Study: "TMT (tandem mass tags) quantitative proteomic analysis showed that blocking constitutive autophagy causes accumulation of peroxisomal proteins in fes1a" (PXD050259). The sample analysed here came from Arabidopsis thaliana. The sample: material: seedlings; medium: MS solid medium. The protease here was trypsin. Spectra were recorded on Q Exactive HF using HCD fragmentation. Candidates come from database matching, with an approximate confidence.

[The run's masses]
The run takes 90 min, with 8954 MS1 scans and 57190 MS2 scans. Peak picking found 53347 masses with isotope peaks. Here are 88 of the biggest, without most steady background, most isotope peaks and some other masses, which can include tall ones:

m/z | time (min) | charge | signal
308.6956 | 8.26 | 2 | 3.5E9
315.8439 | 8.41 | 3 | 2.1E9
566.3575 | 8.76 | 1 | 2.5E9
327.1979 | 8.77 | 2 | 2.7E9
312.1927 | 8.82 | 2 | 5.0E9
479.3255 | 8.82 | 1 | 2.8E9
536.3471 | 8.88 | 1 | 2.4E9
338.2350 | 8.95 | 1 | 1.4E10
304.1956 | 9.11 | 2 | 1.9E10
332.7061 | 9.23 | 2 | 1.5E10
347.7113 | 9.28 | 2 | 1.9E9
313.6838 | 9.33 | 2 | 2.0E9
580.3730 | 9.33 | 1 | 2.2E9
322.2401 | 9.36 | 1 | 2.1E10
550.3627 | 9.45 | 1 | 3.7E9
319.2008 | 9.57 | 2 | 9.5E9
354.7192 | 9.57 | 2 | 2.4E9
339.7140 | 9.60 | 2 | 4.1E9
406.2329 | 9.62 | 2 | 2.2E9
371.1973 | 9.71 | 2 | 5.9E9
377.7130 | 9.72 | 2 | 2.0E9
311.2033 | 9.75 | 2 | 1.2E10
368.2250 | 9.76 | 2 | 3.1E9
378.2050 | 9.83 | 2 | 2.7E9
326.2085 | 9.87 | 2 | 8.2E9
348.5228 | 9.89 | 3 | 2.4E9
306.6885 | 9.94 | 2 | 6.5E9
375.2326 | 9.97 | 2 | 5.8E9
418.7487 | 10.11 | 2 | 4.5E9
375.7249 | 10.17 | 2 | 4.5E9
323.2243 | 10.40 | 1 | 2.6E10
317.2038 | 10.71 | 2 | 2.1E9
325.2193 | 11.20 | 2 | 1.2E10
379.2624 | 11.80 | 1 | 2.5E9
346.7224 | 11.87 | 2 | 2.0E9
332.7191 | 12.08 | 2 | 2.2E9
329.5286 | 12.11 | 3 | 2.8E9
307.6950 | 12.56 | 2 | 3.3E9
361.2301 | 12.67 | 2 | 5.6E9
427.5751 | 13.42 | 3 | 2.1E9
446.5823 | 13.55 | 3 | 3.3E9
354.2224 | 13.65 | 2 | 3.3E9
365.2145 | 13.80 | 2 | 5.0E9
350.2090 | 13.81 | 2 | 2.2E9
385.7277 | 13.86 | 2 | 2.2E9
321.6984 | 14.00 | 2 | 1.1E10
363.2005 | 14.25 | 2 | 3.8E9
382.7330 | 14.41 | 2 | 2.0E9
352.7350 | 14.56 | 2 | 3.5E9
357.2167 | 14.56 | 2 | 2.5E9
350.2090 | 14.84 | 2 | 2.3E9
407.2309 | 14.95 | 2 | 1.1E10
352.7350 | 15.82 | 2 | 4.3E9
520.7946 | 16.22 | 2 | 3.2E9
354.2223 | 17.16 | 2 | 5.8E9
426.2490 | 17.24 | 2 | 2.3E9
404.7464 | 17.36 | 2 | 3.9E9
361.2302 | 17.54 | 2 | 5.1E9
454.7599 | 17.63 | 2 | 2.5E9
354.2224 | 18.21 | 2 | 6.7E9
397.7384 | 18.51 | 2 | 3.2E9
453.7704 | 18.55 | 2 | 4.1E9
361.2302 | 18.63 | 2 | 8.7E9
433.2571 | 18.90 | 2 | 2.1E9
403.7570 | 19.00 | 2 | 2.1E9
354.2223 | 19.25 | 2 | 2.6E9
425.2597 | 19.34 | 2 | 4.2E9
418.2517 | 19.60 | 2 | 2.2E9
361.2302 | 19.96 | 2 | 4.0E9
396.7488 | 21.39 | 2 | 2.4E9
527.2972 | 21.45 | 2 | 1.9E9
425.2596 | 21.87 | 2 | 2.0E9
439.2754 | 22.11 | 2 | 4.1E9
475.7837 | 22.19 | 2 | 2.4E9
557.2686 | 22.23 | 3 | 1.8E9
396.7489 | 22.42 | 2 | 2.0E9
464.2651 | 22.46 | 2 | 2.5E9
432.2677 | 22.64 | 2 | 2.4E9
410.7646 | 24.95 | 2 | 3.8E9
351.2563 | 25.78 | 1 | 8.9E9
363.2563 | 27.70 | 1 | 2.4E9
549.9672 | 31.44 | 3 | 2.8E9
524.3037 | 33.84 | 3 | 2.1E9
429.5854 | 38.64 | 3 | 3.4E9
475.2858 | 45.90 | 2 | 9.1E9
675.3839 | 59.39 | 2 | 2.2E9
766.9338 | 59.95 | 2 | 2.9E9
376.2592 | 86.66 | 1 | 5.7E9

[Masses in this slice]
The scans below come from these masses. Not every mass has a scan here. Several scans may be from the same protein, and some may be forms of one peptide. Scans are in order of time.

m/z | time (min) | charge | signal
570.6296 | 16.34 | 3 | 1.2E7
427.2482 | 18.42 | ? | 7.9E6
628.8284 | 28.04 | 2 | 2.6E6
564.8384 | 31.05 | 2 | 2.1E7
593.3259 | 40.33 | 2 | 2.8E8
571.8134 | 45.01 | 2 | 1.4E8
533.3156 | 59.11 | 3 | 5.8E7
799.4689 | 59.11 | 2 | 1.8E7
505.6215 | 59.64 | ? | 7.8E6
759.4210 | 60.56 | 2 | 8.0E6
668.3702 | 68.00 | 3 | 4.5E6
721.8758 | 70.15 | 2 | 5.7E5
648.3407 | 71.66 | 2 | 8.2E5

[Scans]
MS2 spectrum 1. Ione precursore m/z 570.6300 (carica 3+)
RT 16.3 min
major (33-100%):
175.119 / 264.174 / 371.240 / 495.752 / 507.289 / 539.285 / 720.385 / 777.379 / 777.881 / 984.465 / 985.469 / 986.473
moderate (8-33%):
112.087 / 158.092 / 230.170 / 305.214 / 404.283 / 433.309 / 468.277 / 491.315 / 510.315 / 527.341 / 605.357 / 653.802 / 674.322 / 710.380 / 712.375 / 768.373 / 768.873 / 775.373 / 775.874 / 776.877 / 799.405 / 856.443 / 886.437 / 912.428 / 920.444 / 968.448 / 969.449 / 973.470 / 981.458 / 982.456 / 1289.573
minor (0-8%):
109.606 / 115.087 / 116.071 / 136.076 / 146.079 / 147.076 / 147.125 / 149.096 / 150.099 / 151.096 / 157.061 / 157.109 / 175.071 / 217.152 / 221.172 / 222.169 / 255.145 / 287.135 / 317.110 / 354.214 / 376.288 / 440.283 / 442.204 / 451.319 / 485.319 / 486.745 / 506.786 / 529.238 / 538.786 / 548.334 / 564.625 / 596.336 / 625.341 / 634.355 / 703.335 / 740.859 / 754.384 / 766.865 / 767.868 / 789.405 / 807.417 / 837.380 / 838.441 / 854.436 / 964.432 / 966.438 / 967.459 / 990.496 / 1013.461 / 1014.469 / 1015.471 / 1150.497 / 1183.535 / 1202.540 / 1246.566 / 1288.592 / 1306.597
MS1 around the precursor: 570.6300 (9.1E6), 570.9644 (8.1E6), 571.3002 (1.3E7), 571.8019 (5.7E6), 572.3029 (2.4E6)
Match: [+304.2071]-VSGGDSSSSDRPVR (confidence 99%)
Identified fragments: 112.087 = imm(R-NH3); 157.109 = y1-H2O; 158.092 = y1-NH3; 175.119 = y1; 264.174 = y4²⁺; 305.214 = cleaved tag; 317.110 = internal SGGD; 354.214 = y3-NH3; 371.240 = y3; 376.288 = a1; 404.283 = b1; 486.745 = y9-H2O²⁺; 491.315 = b2; 495.752 = y9²⁺; 510.315 = y4-NH3; 527.341 = y4; 548.334 = b3; 564.625 = p-H2O³⁺; 605.357 = b4; 625.341 = y5-NH3; 653.802 = y13²⁺; 712.375 = y6-NH3; 720.385 = b5; 789.405 = b6-H2O; 799.405 = y7-NH3; 807.417 = b6; 886.437 = y8-NH3; 973.470 = y9-NH3; 990.496 = y9; 1183.535 = b10; 1202.540 = y12-NH3; 1288.592 = y13-H2O; 1289.573 = y13-NH3; 1306.597 = y13
Likely also present: [+304.2071]-YAGNQER/2 at m/z 571.30, with 596.336 = b3; 674.322 = y6; 710.380 = b4; 838.441 = b5

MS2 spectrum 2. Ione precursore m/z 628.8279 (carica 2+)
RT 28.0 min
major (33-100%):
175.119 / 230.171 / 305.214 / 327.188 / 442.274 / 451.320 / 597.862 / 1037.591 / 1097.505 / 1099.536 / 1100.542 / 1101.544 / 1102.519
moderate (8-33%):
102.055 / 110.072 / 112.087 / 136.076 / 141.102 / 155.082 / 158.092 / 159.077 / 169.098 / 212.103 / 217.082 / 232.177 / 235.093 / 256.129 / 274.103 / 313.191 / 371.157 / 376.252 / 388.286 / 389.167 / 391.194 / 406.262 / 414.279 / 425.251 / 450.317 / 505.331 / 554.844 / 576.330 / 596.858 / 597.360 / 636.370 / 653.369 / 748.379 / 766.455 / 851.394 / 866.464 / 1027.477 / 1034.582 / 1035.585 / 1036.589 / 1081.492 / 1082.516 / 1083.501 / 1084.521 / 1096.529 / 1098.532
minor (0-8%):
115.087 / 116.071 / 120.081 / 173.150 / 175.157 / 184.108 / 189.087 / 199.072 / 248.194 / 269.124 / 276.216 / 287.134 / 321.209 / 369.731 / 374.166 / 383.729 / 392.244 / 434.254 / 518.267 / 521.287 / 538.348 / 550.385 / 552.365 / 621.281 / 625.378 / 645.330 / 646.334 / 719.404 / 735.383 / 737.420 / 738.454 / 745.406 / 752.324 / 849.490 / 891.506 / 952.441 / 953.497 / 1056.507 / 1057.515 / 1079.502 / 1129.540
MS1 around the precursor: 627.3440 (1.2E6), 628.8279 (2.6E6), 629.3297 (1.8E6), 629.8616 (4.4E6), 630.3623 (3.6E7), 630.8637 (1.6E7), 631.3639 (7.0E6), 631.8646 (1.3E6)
Match: [+304.2071]-TVMTESER (confidence 90%)
Identified fragments: 102.055 = imm(E); 112.087 = imm(R-NH3); 158.092 = y1-NH3; 175.119 = y1; 287.134 = y2-NH3; 305.214 = cleaved tag; 374.166 = y3-NH3; 391.194 = y3; 406.262 = b1; 505.331 = b2; 621.281 = y5; 636.370 = b3; 719.404 = b4-H2O; 737.420 = b4; 752.324 = y6; 851.394 = y7; 866.464 = b5; 953.497 = b6

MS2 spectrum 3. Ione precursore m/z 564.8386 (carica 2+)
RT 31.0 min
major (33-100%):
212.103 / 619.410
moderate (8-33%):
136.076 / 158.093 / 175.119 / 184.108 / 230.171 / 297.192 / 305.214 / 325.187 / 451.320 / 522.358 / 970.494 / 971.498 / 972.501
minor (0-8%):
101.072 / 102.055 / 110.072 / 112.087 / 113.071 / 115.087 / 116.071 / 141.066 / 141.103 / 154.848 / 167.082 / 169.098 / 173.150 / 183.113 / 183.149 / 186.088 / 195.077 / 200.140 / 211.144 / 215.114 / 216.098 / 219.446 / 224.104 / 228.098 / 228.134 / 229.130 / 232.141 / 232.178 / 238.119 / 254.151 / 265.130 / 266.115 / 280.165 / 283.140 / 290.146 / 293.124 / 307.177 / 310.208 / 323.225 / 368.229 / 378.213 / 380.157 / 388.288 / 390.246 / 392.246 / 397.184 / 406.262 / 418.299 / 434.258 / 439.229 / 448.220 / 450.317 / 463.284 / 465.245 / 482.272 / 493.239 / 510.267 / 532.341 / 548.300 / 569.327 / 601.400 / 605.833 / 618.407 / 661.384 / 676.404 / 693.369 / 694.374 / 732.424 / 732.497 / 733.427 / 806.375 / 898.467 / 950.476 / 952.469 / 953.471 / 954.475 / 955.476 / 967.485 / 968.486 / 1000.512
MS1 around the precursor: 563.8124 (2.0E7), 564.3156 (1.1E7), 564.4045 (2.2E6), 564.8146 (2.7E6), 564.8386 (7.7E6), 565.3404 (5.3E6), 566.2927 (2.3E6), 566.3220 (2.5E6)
Match: NAPNIPAK[+304.2071] (confidence 99%)
Identified fragments: 158.093 = a2; 186.088 = b2; 265.130 = b3-H2O; 266.115 = b3-NH3; 283.140 = b3; 305.214 = cleaved tag; 325.187 = internal PNI; 380.157 = b4-NH3; 397.184 = b4; 451.320 = y1; 482.272 = a5; 493.239 = b5-NH3; 510.267 = b5; 522.358 = y2; 601.400 = y3-H2O; 619.410 = y3; 732.497 = y4

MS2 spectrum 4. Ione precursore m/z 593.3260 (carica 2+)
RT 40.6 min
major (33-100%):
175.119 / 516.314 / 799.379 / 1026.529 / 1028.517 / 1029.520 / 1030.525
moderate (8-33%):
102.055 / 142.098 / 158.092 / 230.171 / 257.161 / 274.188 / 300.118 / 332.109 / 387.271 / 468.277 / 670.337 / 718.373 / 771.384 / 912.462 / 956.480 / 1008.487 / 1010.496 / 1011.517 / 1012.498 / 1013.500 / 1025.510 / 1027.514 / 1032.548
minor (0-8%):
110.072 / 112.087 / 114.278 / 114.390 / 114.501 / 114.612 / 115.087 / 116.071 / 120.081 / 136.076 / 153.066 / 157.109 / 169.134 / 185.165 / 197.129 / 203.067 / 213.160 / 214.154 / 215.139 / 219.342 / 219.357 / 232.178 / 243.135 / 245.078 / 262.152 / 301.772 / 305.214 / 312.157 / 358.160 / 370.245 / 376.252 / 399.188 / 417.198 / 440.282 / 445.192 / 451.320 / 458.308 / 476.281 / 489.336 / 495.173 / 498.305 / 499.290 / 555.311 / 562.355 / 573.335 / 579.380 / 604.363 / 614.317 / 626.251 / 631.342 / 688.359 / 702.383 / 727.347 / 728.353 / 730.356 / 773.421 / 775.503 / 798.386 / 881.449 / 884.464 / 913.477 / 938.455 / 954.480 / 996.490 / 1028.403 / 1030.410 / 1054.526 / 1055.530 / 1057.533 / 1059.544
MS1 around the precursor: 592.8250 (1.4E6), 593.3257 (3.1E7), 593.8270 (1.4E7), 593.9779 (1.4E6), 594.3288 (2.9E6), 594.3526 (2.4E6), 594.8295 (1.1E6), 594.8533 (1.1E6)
Match: [+304.2071]-YSDEIVR (confidence 99%)
Identified fragments: 102.055 = imm(E); 112.087 = imm(R-NH3); 136.076 = imm(Y); 157.109 = y1-H2O; 158.092 = y1-NH3; 175.119 = y1; 257.161 = y2-NH3; 274.188 = y2; 305.214 = cleaved tag; 332.109 = internal SDE; 358.160 = internal DEI; 370.245 = y3-NH3; 387.271 = y3; 440.282 = a1; 445.192 = internal SDEI; 468.277 = b1; 498.305 = y4-H2O; 499.290 = y4-NH3; 516.314 = y4; 555.311 = b2; 614.317 = y5-NH3; 631.342 = y5; 670.337 = b3; 718.373 = y6; 771.384 = a4; 799.379 = b4; 884.464 = a5; 912.462 = b5

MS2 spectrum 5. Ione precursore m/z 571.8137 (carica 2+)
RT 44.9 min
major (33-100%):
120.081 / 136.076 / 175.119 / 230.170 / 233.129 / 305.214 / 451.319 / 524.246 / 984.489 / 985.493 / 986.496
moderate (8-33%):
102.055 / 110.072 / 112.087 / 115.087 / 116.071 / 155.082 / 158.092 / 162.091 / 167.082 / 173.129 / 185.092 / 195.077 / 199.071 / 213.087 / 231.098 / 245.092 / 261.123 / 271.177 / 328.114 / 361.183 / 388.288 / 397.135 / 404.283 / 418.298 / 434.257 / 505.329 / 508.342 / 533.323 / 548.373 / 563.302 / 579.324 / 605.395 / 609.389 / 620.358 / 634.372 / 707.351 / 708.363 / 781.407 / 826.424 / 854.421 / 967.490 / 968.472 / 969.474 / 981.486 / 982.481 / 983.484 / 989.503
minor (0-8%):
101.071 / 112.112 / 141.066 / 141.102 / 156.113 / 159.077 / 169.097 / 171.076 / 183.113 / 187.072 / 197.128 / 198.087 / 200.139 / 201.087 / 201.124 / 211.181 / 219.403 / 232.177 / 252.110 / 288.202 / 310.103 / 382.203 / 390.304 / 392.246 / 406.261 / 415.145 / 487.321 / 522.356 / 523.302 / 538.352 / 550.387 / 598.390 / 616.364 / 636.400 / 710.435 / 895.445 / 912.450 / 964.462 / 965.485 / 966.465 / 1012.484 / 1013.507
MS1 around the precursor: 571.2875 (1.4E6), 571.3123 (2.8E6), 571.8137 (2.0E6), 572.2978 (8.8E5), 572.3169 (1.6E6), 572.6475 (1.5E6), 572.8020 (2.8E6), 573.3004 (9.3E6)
Match: [+304.2071]-EESGFLR as its M+1 isotope (confidence 90%)
Identified fragments: 102.055 = imm(E); 112.087 = imm(R-NH3); 120.081 = imm(F); 158.092 = y1-NH3; 175.119 = y1; 271.177 = y2-NH3; 288.202 = y2; 305.214 = cleaved tag; 406.261 = a1; 434.257 = b1; 563.302 = b2; 579.324 = y5; 707.351 = b4; 708.363 = y6; 826.424 = a5; 854.421 = b5

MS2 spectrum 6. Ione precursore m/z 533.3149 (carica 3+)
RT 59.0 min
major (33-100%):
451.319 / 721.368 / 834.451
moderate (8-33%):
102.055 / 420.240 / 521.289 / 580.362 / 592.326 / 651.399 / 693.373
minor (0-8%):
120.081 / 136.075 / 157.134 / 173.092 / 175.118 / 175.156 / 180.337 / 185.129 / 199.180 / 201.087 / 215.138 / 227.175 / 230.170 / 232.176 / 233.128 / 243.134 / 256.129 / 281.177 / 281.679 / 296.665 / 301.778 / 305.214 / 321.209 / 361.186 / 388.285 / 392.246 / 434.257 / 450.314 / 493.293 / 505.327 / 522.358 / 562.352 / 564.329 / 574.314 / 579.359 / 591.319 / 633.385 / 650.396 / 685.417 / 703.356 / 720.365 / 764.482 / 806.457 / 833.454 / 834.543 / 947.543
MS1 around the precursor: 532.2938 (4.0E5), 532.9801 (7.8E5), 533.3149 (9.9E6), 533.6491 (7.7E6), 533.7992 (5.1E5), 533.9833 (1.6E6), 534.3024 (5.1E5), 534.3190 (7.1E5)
Match: [+304.2071]-SEAELLAEK[+304.2071] (confidence 99%)
Identified fragments: 102.055 = imm(E); 157.134 = internal LA-CO; 173.092 = internal EA-CO; 185.129 = internal LA; 199.180 = internal LL-CO; 201.087 = internal EA; 215.138 = internal EL-CO; 227.175 = internal LL; 243.134 = internal EL; 281.679 = y2-H2O²⁺; 305.214 = cleaved tag; 392.246 = b1; 451.319 = y1; 493.293 = a2; 521.289 = b2; 562.352 = y2-H2O; 564.329 = a3; 574.314 = b3-H2O; 580.362 = y2; 592.326 = b3; 633.385 = y3-H2O; 651.399 = y3; 693.373 = a4; 703.356 = b4-H2O; 721.368 = b4; 764.482 = y4; 806.457 = a5; 834.451 = b5; 947.543 = b6

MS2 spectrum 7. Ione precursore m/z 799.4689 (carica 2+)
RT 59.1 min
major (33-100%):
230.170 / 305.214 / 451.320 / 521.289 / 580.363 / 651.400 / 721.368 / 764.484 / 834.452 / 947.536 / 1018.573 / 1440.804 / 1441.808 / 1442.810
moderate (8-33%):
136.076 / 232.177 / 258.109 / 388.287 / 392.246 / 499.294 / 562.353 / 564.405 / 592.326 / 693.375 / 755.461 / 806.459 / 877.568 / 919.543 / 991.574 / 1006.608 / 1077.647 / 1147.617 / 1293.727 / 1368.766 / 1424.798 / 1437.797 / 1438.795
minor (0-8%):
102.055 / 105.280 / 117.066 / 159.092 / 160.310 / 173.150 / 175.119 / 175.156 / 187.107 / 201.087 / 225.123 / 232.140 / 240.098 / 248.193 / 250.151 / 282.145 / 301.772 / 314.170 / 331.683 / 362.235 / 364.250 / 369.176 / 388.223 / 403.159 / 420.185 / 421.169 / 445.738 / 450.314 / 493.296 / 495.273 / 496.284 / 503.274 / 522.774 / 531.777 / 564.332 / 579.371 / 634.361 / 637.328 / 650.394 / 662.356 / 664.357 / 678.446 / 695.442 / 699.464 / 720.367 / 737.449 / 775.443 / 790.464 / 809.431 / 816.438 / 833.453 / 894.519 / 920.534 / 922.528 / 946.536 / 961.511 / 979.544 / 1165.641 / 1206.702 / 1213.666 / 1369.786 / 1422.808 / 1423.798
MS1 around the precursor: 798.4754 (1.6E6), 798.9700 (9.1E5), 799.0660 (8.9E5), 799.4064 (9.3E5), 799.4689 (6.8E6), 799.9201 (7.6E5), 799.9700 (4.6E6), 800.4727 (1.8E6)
The same neutral mass as scan 6, at another charge and at about the same time. Shared peaks include scan 6's b3, b4, b5, b6, y1, y2, y3 and y4.
Match: [+304.2071]-SEAELLAEK[+304.2071] (confidence 99%)
Identified fragments: 102.055 = imm(E); 201.087 = internal EA; 305.214 = cleaved tag; 314.170 = internal AEL; 364.250 = a1; 392.246 = b1; 451.320 = y1; 493.296 = a2; 503.274 = b2-H2O; 521.289 = b2; 562.353 = y2-H2O; 564.332 = a3; 580.363 = y2; 592.326 = b3; 651.400 = y3; 693.375 = a4; 721.368 = b4; 764.484 = y4; 790.464 = p-H2O²⁺; 806.459 = a5; 816.438 = b5-H2O; 834.452 = b5; 877.568 = y5; 919.543 = a6; 947.536 = b6; 1006.608 = y6; 1018.573 = b7; 1077.647 = y7; 1147.617 = b8

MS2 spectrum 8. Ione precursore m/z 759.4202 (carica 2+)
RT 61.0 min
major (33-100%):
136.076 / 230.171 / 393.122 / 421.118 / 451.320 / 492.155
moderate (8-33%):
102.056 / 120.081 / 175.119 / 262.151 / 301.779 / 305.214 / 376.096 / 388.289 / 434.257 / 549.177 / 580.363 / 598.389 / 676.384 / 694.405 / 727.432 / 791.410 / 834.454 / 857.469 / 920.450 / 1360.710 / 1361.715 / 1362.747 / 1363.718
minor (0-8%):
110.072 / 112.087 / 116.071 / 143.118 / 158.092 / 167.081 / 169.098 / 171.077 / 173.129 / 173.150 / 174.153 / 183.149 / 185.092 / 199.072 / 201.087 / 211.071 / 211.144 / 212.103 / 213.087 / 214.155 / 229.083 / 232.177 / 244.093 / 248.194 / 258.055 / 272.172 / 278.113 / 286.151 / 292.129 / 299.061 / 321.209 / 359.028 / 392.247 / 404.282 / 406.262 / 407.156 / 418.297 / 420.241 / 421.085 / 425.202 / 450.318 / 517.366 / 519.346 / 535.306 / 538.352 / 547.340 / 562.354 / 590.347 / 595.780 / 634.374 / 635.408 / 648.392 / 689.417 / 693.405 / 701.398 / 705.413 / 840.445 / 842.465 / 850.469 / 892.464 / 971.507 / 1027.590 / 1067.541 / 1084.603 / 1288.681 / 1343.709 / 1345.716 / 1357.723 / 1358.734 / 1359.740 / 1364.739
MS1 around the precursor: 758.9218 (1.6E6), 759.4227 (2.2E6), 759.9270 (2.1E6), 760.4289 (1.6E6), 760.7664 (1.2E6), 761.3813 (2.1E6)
Match: [+304.2071]-ELEDEFK[+304.2071] (confidence 99%)
Identified fragments: 102.056 = imm(E); 120.081 = imm(F); 305.214 = cleaved tag; 406.262 = a1; 434.257 = b1; 451.320 = y1; 519.346 = a2; 547.340 = b2; 598.389 = y2; 648.392 = a3; 676.384 = b3; 727.432 = y3; 791.410 = b4; 842.465 = y4; 892.464 = a5; 920.450 = b5; 971.507 = y5; 1067.541 = b6; 1084.603 = y6

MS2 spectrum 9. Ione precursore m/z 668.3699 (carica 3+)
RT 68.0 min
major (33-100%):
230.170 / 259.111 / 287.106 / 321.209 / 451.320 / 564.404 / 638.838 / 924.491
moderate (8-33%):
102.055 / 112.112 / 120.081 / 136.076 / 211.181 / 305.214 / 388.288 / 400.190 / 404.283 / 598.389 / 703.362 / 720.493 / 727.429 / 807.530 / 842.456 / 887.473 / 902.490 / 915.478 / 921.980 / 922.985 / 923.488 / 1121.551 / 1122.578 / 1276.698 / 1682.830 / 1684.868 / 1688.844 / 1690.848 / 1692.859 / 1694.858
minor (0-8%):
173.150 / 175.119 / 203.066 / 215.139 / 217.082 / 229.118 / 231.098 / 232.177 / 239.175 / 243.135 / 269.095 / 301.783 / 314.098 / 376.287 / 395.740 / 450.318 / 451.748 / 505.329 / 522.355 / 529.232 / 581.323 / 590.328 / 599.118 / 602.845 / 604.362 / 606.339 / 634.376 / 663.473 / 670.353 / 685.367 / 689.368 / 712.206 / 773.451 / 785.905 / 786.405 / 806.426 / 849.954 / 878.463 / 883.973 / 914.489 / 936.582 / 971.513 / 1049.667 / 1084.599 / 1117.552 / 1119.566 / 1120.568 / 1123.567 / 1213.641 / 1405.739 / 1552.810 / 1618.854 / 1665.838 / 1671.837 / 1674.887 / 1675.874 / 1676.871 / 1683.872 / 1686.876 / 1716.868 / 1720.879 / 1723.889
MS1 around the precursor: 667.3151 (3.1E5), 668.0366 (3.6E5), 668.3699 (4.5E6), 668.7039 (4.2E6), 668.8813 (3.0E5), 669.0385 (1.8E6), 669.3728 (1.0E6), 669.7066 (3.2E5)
Relative to scan 8, this peptide measures about 485.26 Da heavier. Recurring here: that scan's y1, y2, y3, y4, y5 and y6.
Match: [+304.2071]-VTERELEDEFK[+304.2071] (confidence 99%)
Identified fragments: 102.055 = imm(E); 120.081 = imm(F); 305.214 = cleaved tag; 376.287 = a1; 395.740 = b4²⁺; 404.283 = b1; 451.320 = y1; 451.748 = b5-NH3²⁺; 505.329 = b2; 581.323 = b7²⁺; 598.389 = y2; 634.376 = b3; 638.838 = b8²⁺; 685.367 = y8²⁺; 703.362 = b9²⁺; 727.429 = y3; 773.451 = b4-NH3; 842.456 = y4; 902.490 = b5-NH3; 971.513 = y5; 1084.599 = y6; 1213.641 = y7

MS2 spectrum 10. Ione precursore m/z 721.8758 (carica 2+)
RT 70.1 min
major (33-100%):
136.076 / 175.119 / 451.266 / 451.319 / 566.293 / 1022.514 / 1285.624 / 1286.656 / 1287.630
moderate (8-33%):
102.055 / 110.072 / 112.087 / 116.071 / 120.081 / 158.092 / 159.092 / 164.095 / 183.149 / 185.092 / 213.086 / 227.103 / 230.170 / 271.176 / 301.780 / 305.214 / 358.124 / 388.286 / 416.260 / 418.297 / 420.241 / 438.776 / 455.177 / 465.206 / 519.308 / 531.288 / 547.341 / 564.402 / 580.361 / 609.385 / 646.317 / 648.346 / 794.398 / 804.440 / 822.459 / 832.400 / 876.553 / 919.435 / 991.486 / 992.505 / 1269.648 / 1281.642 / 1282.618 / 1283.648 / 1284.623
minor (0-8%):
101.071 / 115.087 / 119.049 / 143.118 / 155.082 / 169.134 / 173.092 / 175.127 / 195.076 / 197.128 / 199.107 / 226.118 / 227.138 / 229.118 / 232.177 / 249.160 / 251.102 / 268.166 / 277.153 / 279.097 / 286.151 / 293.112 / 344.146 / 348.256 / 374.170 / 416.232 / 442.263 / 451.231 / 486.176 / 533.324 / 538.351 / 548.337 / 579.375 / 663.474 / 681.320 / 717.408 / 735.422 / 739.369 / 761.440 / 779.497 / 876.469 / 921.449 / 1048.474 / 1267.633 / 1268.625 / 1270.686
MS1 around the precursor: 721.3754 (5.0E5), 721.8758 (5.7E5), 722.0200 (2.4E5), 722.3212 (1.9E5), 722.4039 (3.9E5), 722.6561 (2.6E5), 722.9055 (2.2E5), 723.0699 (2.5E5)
Match: [+304.2071]-DVEIDDYLR as its M+1 isotope (confidence 99%)
Identified fragments: 102.055 = imm(E); 112.087 = imm(R-NH3); 136.076 = imm(Y); 158.092 = y1-NH3; 175.119 = y1; 271.176 = y2-NH3; 305.214 = cleaved tag; 344.146 = internal IDD; 420.241 = b1; 451.266 = y3; 519.308 = b2; 566.293 = y4; 648.346 = b3; 681.320 = y5; 761.440 = b4; 794.398 = y6; 876.469 = b5; 991.486 = b6; 1022.514 = y8; 1267.633 = b8

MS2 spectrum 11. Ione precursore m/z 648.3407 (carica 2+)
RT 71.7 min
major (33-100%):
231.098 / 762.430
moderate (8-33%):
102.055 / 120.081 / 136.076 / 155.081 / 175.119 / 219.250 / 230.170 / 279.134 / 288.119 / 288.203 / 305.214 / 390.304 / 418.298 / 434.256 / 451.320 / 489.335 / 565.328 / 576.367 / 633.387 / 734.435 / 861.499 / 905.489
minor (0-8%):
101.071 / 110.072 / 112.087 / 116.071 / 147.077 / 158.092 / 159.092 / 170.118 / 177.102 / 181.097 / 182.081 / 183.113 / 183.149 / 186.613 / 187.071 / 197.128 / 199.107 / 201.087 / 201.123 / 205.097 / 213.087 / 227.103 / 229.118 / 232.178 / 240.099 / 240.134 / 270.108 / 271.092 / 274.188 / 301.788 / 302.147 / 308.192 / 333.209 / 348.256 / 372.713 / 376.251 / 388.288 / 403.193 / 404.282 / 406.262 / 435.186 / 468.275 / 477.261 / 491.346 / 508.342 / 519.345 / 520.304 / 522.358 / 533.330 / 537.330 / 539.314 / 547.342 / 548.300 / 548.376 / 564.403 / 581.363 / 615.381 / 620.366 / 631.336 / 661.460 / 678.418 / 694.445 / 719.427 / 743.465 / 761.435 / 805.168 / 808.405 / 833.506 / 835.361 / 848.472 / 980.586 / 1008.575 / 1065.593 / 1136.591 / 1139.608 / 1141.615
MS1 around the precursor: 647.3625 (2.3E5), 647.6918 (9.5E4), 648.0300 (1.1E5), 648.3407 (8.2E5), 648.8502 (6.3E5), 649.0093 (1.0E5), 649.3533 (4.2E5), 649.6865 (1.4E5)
Match: [+304.2071]-LASGEVFGPD (confidence 99%)
Identified fragments: 102.055 = imm(E); 120.081 = imm(F); 155.081 = internal GP; 177.102 = internal FG-CO; 187.071 = internal GE; 201.123 = internal EV-CO; 205.097 = internal FG; 213.087 = y2-H2O; 229.118 = internal EV; 231.098 = y2; 270.108 = y3-H2O; 288.119 = y3; 302.147 = internal FGP; 305.214 = cleaved tag; 390.304 = a1; 418.298 = b1; 435.186 = y4; 489.335 = b2; 548.376 = a3; 576.367 = b3; 615.381 = b4-H2O; 633.387 = b4; 734.435 = a5; 762.430 = b5; 833.506 = a6; 861.499 = b6; 1008.575 = b7; 1065.593 = b8

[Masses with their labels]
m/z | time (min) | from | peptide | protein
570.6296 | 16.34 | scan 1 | [+304.2071]-VSGGDSSSSDRPVR | CCT2
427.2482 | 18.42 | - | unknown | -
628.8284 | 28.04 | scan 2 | [+304.2071]-TVMTESER | CCT2
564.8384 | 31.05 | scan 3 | NAPNIPAK[+304.2071] | At5g58330
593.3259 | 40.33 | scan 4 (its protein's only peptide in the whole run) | [+304.2071]-YSDEIVR | RPL6 (rests on one peptide)
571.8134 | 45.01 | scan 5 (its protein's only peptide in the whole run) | [+304.2071]-EESGFLR as its M+1 isotope | RPL6 (rests on one peptide)
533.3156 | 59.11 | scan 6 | [+304.2071]-SEAELLAEK[+304.2071] | At5g58330
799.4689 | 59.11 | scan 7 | [+304.2071]-SEAELLAEK[+304.2071] | At5g58330
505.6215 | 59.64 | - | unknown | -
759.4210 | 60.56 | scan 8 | [+304.2071]-ELEDEFK[+304.2071] | RSZ21
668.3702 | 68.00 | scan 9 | [+304.2071]-VTERELEDEFK[+304.2071] | RSZ21
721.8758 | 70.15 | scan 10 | [+304.2071]-DVEIDDYLR as its M+1 isotope | At5g58330
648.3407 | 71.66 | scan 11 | [+304.2071]-LASGEVFGPD | At5g58330

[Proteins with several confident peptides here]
- Scans 1 and 2: 2 peptides of Choline-phosphate cytidylyltransferase 2 (CCT2, F4JJE0). These scans cover residues 9-22 and 69-76 of its 304 residues.
- Scans 3, 6, 7, 10 and 11: 4 peptides of Malate dehydrogenase [NADP], chloroplastic (At5g58330, Q8H1E2). These scans cover residues 119-128, 238-245, 394-402 and 408-416 of its 443 residues.
- Scans 4 and 5: 2 peptides of Large ribosomal subunit protein uL6c (RPL6, O23049). These scans cover residues 88-94 and 207-213 of its 223 residues.
- Scans 8 and 9: 2 peptides of Serine/arginine-rich splicing factor RSZ21 (RSZ21, O81127). These scans cover residues 13-23 of its 187 residues.